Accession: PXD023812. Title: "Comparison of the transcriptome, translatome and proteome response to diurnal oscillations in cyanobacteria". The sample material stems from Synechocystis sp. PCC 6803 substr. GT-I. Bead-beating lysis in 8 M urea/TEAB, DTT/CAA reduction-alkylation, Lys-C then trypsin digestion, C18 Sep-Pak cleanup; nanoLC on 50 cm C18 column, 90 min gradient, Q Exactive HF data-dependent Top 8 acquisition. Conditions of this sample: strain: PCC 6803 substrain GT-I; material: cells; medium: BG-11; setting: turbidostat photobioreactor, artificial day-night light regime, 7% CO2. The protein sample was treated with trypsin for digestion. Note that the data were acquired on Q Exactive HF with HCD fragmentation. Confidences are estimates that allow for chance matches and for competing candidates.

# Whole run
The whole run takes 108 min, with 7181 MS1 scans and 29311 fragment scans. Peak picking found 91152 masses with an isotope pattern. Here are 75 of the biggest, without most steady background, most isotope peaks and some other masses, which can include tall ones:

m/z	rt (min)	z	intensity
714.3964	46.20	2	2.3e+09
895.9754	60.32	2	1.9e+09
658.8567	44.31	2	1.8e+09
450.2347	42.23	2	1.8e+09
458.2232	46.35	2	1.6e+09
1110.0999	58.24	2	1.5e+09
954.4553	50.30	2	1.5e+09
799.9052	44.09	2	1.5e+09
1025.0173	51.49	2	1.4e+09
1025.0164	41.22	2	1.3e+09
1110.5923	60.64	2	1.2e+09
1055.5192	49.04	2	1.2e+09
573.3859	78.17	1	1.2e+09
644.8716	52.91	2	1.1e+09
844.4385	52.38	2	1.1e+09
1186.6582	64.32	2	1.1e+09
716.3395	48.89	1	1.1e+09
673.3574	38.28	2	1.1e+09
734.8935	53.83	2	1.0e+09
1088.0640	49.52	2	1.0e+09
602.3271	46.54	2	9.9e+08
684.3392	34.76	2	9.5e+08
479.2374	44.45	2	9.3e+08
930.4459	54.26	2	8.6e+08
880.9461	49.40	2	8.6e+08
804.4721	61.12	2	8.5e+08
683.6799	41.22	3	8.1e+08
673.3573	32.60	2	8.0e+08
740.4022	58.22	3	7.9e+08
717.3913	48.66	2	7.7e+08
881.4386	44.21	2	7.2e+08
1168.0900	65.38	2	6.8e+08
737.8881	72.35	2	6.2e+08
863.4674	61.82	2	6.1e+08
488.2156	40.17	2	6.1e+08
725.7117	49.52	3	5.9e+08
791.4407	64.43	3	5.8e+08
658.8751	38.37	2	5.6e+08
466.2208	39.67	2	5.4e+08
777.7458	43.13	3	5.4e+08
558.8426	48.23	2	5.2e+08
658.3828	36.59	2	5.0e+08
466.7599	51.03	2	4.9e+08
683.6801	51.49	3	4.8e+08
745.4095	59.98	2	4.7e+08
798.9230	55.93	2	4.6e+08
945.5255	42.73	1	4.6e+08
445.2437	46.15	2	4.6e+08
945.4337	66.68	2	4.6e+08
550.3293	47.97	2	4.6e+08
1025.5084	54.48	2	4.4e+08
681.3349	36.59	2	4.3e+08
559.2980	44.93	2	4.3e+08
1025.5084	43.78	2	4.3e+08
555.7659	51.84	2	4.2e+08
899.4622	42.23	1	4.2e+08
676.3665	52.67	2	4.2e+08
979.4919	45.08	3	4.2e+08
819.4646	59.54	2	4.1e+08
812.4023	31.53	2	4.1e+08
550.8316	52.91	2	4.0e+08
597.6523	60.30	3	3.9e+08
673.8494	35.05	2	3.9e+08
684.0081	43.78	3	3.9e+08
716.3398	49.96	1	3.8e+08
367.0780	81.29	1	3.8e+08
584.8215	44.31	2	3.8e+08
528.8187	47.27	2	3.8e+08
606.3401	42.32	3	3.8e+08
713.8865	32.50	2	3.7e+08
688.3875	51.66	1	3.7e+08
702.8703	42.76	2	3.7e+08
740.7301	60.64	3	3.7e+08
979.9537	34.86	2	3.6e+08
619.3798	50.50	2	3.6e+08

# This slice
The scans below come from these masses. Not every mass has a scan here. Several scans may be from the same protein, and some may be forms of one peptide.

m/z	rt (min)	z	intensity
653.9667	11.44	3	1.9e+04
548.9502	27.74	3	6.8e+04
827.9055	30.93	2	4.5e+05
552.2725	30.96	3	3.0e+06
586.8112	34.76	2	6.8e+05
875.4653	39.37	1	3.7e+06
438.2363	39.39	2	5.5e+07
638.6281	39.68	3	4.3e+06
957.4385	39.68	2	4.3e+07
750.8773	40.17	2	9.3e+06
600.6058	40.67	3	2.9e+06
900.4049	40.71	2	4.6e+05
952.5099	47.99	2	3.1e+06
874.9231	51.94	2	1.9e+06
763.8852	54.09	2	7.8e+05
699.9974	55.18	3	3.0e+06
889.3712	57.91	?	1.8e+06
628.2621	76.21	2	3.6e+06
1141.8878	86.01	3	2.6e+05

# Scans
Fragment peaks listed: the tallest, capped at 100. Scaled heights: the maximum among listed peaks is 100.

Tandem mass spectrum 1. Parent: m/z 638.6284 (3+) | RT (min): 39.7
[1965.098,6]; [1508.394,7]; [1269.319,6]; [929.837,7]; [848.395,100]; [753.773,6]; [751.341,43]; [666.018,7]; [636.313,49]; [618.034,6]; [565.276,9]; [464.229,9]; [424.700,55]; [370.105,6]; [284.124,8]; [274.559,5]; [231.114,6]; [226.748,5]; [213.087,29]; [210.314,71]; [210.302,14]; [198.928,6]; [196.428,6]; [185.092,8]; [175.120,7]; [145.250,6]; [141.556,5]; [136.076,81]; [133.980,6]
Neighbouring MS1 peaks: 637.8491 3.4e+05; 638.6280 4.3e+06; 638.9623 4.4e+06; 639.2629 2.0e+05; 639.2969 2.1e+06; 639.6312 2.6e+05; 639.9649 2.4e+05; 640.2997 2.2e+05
Labelled peaks: {"175.120": "y1 +R", "464.229": "y4 +GTM", "565.276": "y5 +T", "636.313": "y6 +A", "751.341": "y7 +D", "848.395": "y8 +P", "424.700": "y8²⁺", "185.092": "int(PD-CO)", "213.087": "int(PD)", "284.124": "int(PDA)", "136.076": "imm(Y)"}
Leading candidate: VIQNFDEGYPDATGTMR (confidence 90%)

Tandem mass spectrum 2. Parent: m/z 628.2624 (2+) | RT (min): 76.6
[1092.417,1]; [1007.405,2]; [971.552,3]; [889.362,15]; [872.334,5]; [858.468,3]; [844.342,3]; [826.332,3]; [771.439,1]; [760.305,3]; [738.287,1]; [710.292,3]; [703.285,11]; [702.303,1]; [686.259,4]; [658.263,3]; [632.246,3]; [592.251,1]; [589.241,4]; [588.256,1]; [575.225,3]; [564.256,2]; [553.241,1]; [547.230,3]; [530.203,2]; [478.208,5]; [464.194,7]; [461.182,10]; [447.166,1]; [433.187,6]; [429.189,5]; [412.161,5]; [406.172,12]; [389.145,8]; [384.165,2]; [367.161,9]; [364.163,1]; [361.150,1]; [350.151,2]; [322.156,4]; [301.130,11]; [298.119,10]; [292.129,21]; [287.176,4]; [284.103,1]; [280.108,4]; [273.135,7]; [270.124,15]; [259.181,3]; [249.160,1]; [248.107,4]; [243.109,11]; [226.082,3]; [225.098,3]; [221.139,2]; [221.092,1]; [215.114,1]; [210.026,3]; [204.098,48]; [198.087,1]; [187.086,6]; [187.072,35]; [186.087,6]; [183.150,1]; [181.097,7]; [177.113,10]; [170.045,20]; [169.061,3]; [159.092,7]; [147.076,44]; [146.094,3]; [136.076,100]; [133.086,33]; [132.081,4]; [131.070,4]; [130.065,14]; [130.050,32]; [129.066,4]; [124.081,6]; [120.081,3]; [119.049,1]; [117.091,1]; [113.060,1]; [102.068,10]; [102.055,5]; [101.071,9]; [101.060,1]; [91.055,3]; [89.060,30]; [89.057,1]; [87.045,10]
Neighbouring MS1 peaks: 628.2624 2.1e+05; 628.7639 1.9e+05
Labelled peaks: {"147.076": "y1 +Q", "204.098": "y2 +G", "367.161": "y3 +Y", "553.241": "y4 +W", "298.119": "b2 +(-17.03)-QW", "461.182": "b3 +Y", "589.241": "b4 +Q", "703.285": "b5 +N", "889.362": "b6 +W", "129.066": "y1-H2O", "130.050": "y1-NH3", "186.087": "y2-H2O", "187.072": "y2-NH3", "280.108": "b2-H2O", "686.259": "b5-NH3", "872.334": "b6-NH3", "1092.417": "b8-NH3", "270.124": "a2", "433.187": "a3", "215.114": "int(QN-CO)", "221.092": "int(YG)", "243.109": "int(QN)", "273.135": "int(NW-CO)", "292.129": "int(YQ)", "301.130": "int(NW)", "322.156": "int(WY-CO)", "350.151": "int(WY)", "406.172": "int(YQN)", "429.189": "int(QNW)", "464.194": "int(NWY)", "478.208": "int(WYQ)", "592.251": "int(WYQN)", "101.071": "imm(Q)", "136.076": "imm(Y)", "159.092": "imm(W)"}
Leading candidate: (-17.03)-QWYQNWYGQ (confidence 99%)

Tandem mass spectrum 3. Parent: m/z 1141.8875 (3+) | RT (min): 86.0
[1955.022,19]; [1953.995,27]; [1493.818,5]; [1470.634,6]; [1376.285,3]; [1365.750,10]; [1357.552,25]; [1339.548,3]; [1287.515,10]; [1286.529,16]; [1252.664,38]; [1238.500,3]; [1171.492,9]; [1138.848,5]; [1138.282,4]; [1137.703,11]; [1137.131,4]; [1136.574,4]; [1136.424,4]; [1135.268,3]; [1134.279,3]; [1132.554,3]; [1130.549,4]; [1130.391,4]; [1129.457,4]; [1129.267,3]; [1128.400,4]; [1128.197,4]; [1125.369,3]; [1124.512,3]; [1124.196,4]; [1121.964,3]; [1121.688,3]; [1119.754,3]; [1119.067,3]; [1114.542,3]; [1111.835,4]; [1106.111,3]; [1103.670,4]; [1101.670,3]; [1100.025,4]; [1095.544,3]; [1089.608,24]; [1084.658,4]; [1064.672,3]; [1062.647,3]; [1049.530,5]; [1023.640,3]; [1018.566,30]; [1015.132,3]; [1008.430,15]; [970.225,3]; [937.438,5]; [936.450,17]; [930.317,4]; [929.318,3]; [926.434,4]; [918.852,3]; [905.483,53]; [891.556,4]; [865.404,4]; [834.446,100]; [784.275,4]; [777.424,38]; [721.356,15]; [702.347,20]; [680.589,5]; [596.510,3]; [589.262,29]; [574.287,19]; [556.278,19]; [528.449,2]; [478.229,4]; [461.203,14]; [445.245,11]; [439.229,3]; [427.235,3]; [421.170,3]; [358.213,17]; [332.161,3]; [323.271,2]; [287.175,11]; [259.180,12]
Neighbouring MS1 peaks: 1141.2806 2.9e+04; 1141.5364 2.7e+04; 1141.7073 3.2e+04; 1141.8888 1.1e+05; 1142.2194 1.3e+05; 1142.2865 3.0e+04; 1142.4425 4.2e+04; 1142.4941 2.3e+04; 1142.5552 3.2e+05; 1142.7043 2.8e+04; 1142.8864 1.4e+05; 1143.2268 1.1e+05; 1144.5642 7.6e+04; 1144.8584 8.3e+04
Labelled peaks: {"439.229": "y3 +TYR", "777.424": "y6 +PIQ", "834.446": "y7 +G", "905.483": "y8 +A", "1018.566": "y9 +L", "1089.608": "y10 +A", "1252.664": "y11 +Y", "1365.750": "y12 +I", "1493.818": "y13 +Q", "1953.995": "y17", "287.175": "b2 +(+26.02)-IF", "358.213": "b3 +A", "445.245": "b4 +S", "574.287": "b5 +E", "721.356": "b6 +F", "1008.430": "b9 +GDD", "1171.492": "b10 +Y", "1286.529": "b11 +D", "1357.552": "b12 +A", "1470.634": "b13 +I", "427.235": "b4-H2O", "556.278": "b5-H2O", "1339.548": "b12-H2O", "259.180": "a2", "332.161": "int(PAY)", "421.170": "int(YEQ)", "461.203": "int(PAYE)", "589.262": "int(PAYEQ)", "702.347": "int(PAYEQI)"}
Leading candidate: (+26.02)-IFASEFGDDYDAIPAYEQIYALAGPIQTYR (confidence 90%)

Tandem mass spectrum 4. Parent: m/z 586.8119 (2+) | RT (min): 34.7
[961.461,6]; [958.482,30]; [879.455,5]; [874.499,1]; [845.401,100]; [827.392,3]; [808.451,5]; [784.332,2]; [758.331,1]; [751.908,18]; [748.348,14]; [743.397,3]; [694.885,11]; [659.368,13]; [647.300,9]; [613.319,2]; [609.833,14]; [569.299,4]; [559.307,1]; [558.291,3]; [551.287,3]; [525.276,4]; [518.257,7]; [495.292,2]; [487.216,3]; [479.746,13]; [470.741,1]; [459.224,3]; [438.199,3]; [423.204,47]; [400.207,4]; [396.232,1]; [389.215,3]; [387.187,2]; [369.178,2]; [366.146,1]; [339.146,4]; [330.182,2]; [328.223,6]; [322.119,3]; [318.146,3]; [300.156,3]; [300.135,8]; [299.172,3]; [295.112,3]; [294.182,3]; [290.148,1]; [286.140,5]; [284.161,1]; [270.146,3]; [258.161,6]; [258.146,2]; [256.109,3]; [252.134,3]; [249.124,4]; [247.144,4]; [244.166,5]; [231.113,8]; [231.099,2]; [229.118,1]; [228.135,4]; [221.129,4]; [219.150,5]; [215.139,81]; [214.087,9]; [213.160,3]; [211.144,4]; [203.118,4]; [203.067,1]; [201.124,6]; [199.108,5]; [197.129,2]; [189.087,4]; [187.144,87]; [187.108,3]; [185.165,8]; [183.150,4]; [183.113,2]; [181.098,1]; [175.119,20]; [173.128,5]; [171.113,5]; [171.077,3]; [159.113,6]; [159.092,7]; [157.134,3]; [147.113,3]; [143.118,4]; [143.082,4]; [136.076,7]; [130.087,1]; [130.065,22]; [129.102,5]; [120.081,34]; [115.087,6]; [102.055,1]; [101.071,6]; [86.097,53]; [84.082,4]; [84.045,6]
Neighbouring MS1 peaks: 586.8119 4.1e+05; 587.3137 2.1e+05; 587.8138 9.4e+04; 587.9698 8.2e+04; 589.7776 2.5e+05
Labelled peaks: {"175.119": "y1 +R", "290.148": "y2 +D", "389.215": "y3 +V", "518.257": "y4 +E", "647.300": "y5 +E", "748.348": "y6 +T", "845.401": "y7 +P", "423.204": "y7²⁺", "958.482": "y8 +L", "479.746": "y8²⁺", "215.139": "b2 +TI", "328.223": "b3 +L", "827.392": "y7-H2O", "470.741": "y8-H2O²⁺", "197.129": "b2-H2O", "187.144": "a2", "171.113": "int(PT-CO)", "181.098": "int(PT-H2O)", "183.150": "int(LP-CO)", "199.108": "int(PT)", "201.124": "int(EV-CO)", "211.144": "int(LP)", "229.118": "int(EV)", "231.099": "int(TE)", "84.045": "imm(E-H2O)", "86.097": "imm(L/I)", "102.055": "imm(E)"}
Leading candidate: TILPTEEVDR (confidence 99%)

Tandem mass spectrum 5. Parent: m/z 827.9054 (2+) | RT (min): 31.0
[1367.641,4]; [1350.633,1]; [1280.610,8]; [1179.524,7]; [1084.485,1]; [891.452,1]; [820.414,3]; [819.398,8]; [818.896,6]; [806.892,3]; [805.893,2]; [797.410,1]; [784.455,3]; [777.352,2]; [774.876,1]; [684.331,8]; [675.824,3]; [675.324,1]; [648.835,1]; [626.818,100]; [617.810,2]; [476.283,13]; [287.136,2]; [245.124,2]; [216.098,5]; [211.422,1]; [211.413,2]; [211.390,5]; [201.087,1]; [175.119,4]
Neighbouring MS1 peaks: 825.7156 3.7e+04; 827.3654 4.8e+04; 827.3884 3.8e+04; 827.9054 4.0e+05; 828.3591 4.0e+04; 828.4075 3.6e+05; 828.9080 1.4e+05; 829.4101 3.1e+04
Labelled peaks: {"175.119": "y1 +R", "476.283": "y4 +TIS", "626.818": "y10²⁺", "684.331": "y11²⁺ +N(+0.98)", "1179.524": "b10", "245.124": "y2-NH3", "675.324": "y6-NH3", "617.810": "y10-H2O²⁺", "1350.633": "y11-NH3", "675.824": "y11-NH3²⁺", "818.896": "p-H2O²⁺", "819.398": "p-NH3²⁺"}
Leading candidate: STVN(+0.98)FRQETDTISR (confidence 90%)

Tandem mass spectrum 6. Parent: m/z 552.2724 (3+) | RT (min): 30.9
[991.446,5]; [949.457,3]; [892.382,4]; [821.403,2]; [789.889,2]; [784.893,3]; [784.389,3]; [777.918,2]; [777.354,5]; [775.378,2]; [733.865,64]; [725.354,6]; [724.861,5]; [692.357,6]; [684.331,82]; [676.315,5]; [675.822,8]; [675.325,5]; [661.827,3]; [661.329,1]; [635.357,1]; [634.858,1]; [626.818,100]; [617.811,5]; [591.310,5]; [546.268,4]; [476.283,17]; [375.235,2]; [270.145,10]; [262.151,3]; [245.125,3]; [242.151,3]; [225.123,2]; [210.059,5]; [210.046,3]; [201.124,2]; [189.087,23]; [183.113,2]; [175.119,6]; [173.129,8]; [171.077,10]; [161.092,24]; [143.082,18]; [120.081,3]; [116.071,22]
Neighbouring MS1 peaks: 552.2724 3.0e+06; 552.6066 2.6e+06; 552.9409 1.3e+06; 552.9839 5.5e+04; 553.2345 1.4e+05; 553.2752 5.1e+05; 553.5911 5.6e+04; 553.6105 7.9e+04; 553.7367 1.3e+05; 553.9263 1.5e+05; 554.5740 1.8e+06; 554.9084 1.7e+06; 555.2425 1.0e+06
Same neutral mass as scan 5, in a different charge state and at about the same time. Recurring here: scan 5's y1, y4, y10²⁺ and y11²⁺.
Labelled peaks: {"175.119": "y1 +R", "262.151": "y2 +S", "375.235": "y3 +I", "476.283": "y4 +T", "591.310": "y5 +D", "692.357": "y6 +T", "821.403": "y7 +E", "949.457": "y8 +Q", "626.818": "y10²⁺ +FR", "684.331": "y11²⁺ +N(+0.98)", "733.865": "y12²⁺ +V", "784.389": "y13²⁺ +T", "189.087": "b2 +ST", "245.125": "y2-NH3", "675.325": "y6-NH3", "617.811": "y10-H2O²⁺", "675.822": "y11-NH3²⁺", "724.861": "y12-H2O²⁺", "725.354": "y12-NH3²⁺", "775.378": "y13-H2O²⁺", "171.077": "b2-H2O", "270.145": "b3-H2O", "161.092": "a2", "546.268": "p-H2O³⁺", "173.129": "int(TV-CO)", "183.113": "int(TV-H2O)", "201.124": "int(TV)", "120.081": "imm(F)", "784.893": "y13²⁺ 13C"}
Leading candidate: STVN(+0.98)FRQETDTISR (confidence 99%)

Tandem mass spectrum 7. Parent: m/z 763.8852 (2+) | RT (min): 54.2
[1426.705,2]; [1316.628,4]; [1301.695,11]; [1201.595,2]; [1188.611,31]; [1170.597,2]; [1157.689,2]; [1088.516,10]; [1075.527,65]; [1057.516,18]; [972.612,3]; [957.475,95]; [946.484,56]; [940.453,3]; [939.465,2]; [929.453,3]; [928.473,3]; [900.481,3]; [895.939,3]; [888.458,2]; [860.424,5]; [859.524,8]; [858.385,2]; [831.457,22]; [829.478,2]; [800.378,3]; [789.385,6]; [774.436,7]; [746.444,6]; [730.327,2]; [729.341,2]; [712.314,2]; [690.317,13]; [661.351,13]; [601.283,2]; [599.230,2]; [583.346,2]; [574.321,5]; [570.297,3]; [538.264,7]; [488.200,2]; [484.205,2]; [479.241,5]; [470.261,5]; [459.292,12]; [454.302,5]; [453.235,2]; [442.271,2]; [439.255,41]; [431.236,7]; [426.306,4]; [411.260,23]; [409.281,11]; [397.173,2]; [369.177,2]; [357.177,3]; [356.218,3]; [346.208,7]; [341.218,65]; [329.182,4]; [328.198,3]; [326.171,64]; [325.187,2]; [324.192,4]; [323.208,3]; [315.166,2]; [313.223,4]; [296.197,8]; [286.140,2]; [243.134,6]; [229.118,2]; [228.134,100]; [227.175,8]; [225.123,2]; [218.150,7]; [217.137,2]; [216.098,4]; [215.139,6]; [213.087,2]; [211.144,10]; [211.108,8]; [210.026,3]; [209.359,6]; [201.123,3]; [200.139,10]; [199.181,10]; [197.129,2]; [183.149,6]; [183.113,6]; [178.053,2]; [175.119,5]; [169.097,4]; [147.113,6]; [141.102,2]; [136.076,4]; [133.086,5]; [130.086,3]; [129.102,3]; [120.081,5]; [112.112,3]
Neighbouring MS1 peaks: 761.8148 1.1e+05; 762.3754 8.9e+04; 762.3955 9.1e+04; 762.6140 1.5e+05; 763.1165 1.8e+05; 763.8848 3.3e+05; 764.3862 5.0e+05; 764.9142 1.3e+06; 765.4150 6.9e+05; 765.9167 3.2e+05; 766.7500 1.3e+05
Labelled peaks: {"175.119": "y1 +R", "431.236": "y3 +QQ", "690.317": "y6 +GSD", "789.385": "y7 +V", "860.424": "y8 +A", "957.475": "y9 +P", "479.241": "y9²⁺", "1088.516": "y10 +M", "1201.595": "y11 +L", "1316.628": "y12 +D", "211.144": "b2 +(+26.02)-IA", "326.171": "b3 +D", "439.255": "b4 +L", "570.297": "b5 +M", "939.465": "y9-H2O", "940.453": "y9-NH3", "112.112": "a1", "183.149": "a2", "411.260": "a4", "228.134": "int(AVG)", "315.166": "int(AVGS)", "325.187": "int(PAVG)"}
Leading candidate: (+26.02)-IADLMPAVGSDQQR (confidence 90%)

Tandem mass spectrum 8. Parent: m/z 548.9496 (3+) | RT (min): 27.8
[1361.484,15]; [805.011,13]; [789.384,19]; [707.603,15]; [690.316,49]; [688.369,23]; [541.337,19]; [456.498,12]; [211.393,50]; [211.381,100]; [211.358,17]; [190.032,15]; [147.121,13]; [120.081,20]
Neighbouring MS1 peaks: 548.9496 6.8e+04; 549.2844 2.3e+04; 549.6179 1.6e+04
Against scan 7, the neutral mass is about 118.07 Da heavier. The peaks in common include that scan's y6 and y7. Shifted by that mass: that scan's b5 to 688.369 (b6 here).
Labelled peaks: {"690.316": "y6", "789.384": "y7 +V", "541.337": "b5", "688.369": "b6 +M(+15.99)"}
Leading candidate: KIADLM(+15.99)PAVGSDQQR (confidence 90%)

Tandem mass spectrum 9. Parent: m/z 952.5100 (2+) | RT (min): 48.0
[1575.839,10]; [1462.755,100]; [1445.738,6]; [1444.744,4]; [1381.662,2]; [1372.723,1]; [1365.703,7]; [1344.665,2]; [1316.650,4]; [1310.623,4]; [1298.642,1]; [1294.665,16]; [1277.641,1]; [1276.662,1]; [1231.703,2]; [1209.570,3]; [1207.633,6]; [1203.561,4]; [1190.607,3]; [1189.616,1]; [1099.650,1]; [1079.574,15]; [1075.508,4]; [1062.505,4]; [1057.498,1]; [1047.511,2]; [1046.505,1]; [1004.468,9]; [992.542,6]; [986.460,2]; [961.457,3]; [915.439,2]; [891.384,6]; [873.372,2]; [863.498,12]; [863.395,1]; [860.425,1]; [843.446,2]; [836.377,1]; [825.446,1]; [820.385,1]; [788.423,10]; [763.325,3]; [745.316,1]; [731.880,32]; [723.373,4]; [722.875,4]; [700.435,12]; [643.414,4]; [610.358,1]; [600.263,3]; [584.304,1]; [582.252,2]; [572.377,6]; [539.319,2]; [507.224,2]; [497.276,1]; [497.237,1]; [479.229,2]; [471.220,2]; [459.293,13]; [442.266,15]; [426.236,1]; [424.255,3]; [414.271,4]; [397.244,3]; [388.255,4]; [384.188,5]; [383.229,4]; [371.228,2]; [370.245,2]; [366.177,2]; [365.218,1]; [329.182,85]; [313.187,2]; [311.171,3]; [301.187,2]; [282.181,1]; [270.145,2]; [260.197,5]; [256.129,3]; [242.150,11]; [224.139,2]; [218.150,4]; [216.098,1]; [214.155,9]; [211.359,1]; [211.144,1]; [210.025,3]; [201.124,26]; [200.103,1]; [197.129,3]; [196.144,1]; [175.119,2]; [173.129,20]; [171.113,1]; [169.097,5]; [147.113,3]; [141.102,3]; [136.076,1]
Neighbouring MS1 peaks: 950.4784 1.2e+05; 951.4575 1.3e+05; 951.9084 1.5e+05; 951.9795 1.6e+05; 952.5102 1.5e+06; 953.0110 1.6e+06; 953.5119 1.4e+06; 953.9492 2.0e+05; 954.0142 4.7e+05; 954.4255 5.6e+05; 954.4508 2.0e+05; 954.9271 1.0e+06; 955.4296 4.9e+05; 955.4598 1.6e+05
Labelled peaks: {"147.113": "y1 +K", "260.197": "y2 +L", "388.255": "y3 +Q", "459.293": "y4 +A", "572.377": "y5 +I", "643.414": "y6 +A", "700.435": "y7 +G", "863.498": "y8 +Y", "992.542": "y9 +E", "1079.574": "y10 +S", "1207.633": "y11 +Q", "1294.665": "y12 +S", "1365.703": "y13 +A", "1462.755": "y14 +P", "731.880": "y14²⁺", "1575.839": "y15 +L", "788.423": "y15²⁺", "201.124": "b2 +SL", "329.182": "b3 +Q", "442.266": "b4 +L", "539.319": "b5 +P", "610.358": "b6 +A", "825.446": "b8 +SQ", "1445.738": "b14", "370.245": "y3-H2O", "371.228": "y3-NH3", "1189.616": "y11-H2O", "1190.607": "y11-NH3", "1276.662": "y12-H2O", "1277.641": "y12-NH3", "1444.744": "y14-H2O", "722.875": "y14-H2O²⁺", "723.373": "y14-NH3²⁺", "843.446": "y16-H2O²⁺", "311.171": "b3-H2O", "424.255": "b4-H2O", "173.129": "a2", "301.187": "a3", "414.271": "a4", "141.102": "int(PA-CO)", "169.097": "int(PA)", "200.103": "int(AQ)", "211.144": "int(LP)", "214.155": "int(LQ-CO)", "216.098": "int(SQ)", "242.150": "int(LQ)", "256.129": "int(PAS)", "282.181": "int(LPA)", "313.187": "int(IAQ)", "384.188": "int(PASQ)", "471.220": "int(PASQS)", "600.263": "int(PASQSE)", "136.076": "imm(Y)"}
Leading candidate: SLQLPASQSEYGAIAQLK (confidence 99%)

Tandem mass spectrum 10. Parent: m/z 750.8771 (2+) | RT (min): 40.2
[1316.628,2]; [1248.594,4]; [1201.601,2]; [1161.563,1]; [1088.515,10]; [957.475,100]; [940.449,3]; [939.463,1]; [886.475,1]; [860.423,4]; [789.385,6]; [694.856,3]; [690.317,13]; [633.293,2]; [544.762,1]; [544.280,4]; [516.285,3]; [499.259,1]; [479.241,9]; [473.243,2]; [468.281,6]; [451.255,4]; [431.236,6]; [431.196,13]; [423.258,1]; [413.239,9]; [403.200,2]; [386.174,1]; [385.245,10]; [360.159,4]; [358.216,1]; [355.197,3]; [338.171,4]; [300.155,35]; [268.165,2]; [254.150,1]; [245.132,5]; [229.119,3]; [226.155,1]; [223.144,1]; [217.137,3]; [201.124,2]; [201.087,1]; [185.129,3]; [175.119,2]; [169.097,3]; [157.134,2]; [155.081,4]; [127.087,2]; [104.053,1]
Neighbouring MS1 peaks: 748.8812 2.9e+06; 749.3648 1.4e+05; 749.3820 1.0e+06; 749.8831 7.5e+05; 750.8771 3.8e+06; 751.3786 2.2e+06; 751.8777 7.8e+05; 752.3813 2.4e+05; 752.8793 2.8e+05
Against scan 7, this peptide measures about 26.02 Da lighter. Shared peaks include that scan's y6, y7, y8, y9, y9²⁺, y10, y11 and y12. Moved by the same mass: scan 7's b2 to 185.129, b3 to 300.155, b4 to 413.239, b5 to 544.280.
Labelled peaks: {"175.119": "y1 +R", "431.236": "y3 +QQ", "633.293": "y5 +SD", "690.317": "y6 +G", "789.385": "y7 +V", "860.423": "y8 +A", "957.475": "y9 +P", "479.241": "y9²⁺", "1088.515": "y10 +M", "544.762": "y10²⁺", "1201.601": "y11 +L", "1316.628": "y12 +D", "185.129": "b2 +IA", "300.155": "b3 +D", "413.239": "b4 +L", "544.280": "b5 +M", "939.463": "y9-H2O", "940.449": "y9-NH3", "157.134": "a2", "385.245": "a4", "516.285": "a5", "169.097": "int(PA)", "201.124": "int(DL-CO)", "217.137": "int(LM-CO)", "229.119": "int(DL)", "245.132": "int(LM)", "268.165": "int(PAV)", "360.159": "int(DLM)", "431.196": "int(ADLM)", "104.053": "imm(M)"}
Leading candidate: IADLMPAVGSDQQR (confidence 99%)

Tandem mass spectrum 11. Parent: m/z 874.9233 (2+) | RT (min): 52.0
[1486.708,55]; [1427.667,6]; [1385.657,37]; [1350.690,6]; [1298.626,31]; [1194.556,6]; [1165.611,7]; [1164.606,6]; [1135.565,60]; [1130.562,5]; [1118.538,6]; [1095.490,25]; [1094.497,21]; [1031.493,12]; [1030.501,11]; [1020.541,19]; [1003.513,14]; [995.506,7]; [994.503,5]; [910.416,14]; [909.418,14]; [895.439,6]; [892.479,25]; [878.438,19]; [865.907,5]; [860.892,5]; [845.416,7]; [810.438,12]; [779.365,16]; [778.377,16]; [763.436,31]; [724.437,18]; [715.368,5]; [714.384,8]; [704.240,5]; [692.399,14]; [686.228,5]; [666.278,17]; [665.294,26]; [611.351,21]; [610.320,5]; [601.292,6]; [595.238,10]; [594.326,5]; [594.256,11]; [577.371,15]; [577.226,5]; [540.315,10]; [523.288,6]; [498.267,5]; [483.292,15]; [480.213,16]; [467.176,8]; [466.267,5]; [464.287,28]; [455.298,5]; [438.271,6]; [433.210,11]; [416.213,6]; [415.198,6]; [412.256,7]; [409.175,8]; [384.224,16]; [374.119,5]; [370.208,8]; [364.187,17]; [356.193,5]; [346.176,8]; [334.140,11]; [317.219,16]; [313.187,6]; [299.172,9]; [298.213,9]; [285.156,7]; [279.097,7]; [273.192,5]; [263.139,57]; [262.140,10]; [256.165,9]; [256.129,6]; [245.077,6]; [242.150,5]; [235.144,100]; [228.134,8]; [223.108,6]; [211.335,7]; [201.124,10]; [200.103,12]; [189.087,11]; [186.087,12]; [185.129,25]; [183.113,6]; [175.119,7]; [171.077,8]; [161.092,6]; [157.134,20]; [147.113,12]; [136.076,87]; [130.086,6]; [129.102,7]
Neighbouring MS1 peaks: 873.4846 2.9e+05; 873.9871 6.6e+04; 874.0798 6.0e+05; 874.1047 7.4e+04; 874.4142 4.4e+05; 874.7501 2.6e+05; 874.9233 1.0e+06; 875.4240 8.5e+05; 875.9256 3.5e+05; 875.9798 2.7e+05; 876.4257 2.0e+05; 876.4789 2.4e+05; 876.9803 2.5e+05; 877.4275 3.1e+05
Labelled peaks: {"147.113": "y1 +K", "317.219": "y3 +GL", "464.287": "y4 +F", "577.371": "y5 +I", "692.399": "y6 +D", "763.436": "y7 +A", "892.479": "y8 +E", "1020.541": "y9 +Q", "1135.565": "y10 +D", "1298.626": "y11 +Y", "1385.657": "y12 +S", "1486.708": "y13 +T", "263.139": "b2 +YV", "364.187": "b3 +T", "129.102": "y1-H2O", "130.086": "y1-NH3", "1003.513": "y9-NH3", "1118.538": "y10-NH3", "346.176": "b3-H2O", "433.210": "b4-H2O", "235.144": "a2", "161.092": "int(TS-CO)", "171.077": "int(TS-H2O)", "183.113": "int(VT-H2O)", "189.087": "int(TS)", "201.124": "int(VT)", "279.097": "int(YD)", "467.176": "int(TSYD)", "136.076": "imm(Y)"}
Leading candidate: YVTSYDQEADIFGLK (confidence 99%)

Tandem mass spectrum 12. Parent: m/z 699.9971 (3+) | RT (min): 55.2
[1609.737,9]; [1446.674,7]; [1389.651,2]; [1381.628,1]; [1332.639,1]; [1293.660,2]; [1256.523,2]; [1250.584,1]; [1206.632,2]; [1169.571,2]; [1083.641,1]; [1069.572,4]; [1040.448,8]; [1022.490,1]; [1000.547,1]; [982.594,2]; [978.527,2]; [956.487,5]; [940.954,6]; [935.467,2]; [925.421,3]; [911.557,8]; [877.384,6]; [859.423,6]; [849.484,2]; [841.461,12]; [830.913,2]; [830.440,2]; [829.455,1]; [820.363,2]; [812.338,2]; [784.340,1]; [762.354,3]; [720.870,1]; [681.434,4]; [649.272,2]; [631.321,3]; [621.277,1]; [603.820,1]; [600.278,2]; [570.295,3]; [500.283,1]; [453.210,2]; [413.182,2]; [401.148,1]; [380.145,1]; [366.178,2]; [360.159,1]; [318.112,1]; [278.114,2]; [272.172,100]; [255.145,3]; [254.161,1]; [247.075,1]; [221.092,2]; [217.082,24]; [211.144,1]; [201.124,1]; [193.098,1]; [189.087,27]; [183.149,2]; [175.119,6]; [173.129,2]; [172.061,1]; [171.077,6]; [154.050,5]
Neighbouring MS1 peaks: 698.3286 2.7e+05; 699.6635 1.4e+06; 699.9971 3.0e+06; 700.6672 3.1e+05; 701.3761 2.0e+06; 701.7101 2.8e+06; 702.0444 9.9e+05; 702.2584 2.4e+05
Labelled peaks: {"175.119": "y1 +R", "272.172": "y2 +P", "500.283": "y4 +LD", "631.321": "y5 +M", "841.461": "y7 +PL", "956.487": "y8 +D", "1069.572": "y9 +L", "1206.632": "y10 +H", "603.820": "y10²⁺", "1293.660": "y11 +S", "720.870": "y12²⁺ +F", "830.913": "y14²⁺ +GY", "859.423": "y15²⁺ +G", "940.954": "y16²⁺ +Y", "217.082": "b2 +SE", "380.145": "b3 +Y", "1256.523": "b11", "254.161": "y2-H2O", "255.145": "y2-NH3", "189.087": "a2", "183.149": "int(PL-CO)", "193.098": "int(YG-CO)", "211.144": "int(PL)", "221.092": "int(YG)", "278.114": "int(YGG)", "360.159": "int(MLD)", "366.178": "int(HLD)", "453.210": "int(SHLD)", "570.295": "int(PLMLD)"}
Leading candidate: SEYGGYFSHLDPLMLDPR at M+1 (confidence 99%)

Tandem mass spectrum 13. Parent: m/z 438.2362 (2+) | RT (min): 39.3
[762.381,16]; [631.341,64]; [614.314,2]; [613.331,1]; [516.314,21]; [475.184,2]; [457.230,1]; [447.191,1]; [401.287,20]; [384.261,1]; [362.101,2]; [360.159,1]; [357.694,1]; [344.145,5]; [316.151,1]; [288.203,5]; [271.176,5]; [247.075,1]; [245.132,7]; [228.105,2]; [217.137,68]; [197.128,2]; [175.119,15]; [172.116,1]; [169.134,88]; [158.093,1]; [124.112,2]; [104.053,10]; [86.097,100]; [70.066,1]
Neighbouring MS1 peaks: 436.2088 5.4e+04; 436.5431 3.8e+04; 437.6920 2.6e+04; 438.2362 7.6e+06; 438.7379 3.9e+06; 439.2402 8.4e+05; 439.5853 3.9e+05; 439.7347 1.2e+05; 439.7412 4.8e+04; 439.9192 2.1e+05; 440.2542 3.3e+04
Labelled peaks: {"175.119": "y1 +R", "288.203": "y2 +I", "401.287": "y3 +I", "516.314": "y4 +D", "631.341": "y5 +D", "762.381": "y6 +M", "245.132": "b2 +LM", "360.159": "b3 +D", "475.184": "b4 +D", "158.093": "y1-NH3", "271.176": "y2-NH3", "384.261": "y3-NH3", "613.331": "y5-H2O", "614.314": "y5-NH3", "217.137": "a2", "447.191": "a4", "247.075": "int(MD)", "344.145": "int(DDI)", "362.101": "int(MDD)", "457.230": "int(DDII)", "86.097": "imm(L/I)", "104.053": "imm(M)"}
Leading candidate: LMDDIIR (confidence 99%)

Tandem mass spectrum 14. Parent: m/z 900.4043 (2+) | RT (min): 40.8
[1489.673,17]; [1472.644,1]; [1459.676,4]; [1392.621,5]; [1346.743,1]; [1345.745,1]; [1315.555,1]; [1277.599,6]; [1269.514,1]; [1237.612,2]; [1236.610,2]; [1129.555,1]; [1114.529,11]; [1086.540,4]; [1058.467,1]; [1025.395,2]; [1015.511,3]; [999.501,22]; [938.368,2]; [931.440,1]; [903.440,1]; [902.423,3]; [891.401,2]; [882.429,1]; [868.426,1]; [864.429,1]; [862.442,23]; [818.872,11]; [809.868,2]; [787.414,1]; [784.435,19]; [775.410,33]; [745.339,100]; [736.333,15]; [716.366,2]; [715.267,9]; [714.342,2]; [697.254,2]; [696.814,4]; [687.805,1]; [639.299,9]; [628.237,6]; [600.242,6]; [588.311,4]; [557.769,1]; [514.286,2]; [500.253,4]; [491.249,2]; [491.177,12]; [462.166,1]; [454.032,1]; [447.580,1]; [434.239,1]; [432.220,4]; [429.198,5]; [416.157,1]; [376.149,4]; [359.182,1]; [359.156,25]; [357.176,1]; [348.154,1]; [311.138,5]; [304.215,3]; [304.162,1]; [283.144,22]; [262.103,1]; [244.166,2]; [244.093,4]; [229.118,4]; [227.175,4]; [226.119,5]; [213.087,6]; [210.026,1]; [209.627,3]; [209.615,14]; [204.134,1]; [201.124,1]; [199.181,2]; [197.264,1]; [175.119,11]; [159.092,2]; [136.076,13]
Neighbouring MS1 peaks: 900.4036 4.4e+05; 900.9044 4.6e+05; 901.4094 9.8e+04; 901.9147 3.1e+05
Labelled peaks: {"175.119": "y1 +R", "304.162": "y2 +E", "432.220": "y3 +Q", "775.410": "y6 +PFV", "862.442": "y7 +S", "999.501": "y8 +H", "500.253": "y8²⁺", "1114.529": "y9 +D", "557.769": "y9²⁺", "1277.599": "y10 +Y", "639.299": "y10²⁺", "1392.621": "y11 +D", "696.814": "y11²⁺", "1489.673": "y12 +P", "745.339": "y12²⁺", "818.872": "y13²⁺ +F", "311.138": "b2 +YF", "938.368": "b7", "1025.395": "b8 +S", "1269.514": "b10 +PF", "491.249": "y8-H2O²⁺", "687.805": "y11-H2O²⁺", "1472.644": "y12-NH3", "736.333": "y12-H2O²⁺", "809.868": "y13-H2O²⁺", "283.144": "a2", "891.401": "p-H2O²⁺", "213.087": "int(PD)", "357.176": "int(VQE)", "376.149": "int(PDY)", "416.157": "int(YDH)", "491.177": "int(PDYD)", "628.237": "int(PDYDH)", "715.267": "int(PDYDHS)", "136.076": "imm(Y)"}
Leading candidate: YFPDYDHSPFVQER (confidence 99%)

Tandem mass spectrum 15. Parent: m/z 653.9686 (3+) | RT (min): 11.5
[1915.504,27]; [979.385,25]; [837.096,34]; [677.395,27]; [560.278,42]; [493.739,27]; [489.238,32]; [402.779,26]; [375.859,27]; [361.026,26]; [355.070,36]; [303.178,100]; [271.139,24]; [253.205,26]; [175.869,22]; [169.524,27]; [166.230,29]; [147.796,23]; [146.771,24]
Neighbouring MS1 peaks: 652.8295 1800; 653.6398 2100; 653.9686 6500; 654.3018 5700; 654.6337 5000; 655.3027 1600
Labelled peaks: no assignments
Leading candidate: no reliable match

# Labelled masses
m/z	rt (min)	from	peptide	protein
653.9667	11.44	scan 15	no label	-
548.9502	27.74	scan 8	KIADLM(+15.99)PAVGSDQQR	Slr1855 protein (P73606)
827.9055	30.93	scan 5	STVN(+0.98)FRQETDTISR	Slr1855 protein (P73606)
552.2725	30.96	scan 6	STVN(+0.98)FRQETDTISR	Slr1855 protein (P73606)
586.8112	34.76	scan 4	TILPTEEVDR	Sll0321 protein (Q55639)
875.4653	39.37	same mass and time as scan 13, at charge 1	LMDDIIR	Sll0788 protein (Q55943)
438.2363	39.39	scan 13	LMDDIIR	Sll0788 protein (Q55943)
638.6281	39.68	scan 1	VIQNFDEGYPDATGTMR	Slr1855 protein (P73606)
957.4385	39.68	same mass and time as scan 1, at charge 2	VIQNFDEGYPDATGTMR	Slr1855 protein (P73606)
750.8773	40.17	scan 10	IADLMPAVGSDQQR	Slr1855 protein (P73606)
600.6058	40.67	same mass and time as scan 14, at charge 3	YFPDYDHSPFVQER	Slr1855 protein (P73606)
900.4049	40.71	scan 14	YFPDYDHSPFVQER	Slr1855 protein (P73606)
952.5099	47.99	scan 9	SLQLPASQSEYGAIAQLK	gcvP
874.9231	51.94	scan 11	YVTSYDQEADIFGLK	Slr1855 protein (P73606)
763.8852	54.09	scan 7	(+26.02)-IADLMPAVGSDQQR	Slr1855 protein (P73606)
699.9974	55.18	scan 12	SEYGGYFSHLDPLMLDPR at M+1	Slr1855 protein (P73606)
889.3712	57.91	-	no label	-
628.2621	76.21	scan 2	(-17.03)-QWYQNWYGQ	Sll0788 protein (Q55943)
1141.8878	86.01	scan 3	(+26.02)-IFASEFGDDYDAIPAYEQIYALAGPIQTYR	Slr1855 protein (P73606)

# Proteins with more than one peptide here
- Scans 1, 3, 5, 6, 7, 8, 10, 11, 12 and 14: 8 peptides of Slr1855 protein (slr1855, P73606). These scans cover residues 16-30, 49-65, 147-160, 218-247, 273-290, 340-353 and 401-415 of its 607 residues.
- Scans 2 and 13: 2 peptides of Sll0788 protein (sll0788, Q55943). These scans cover residues 171-177 and 188-196 of its 196 residues.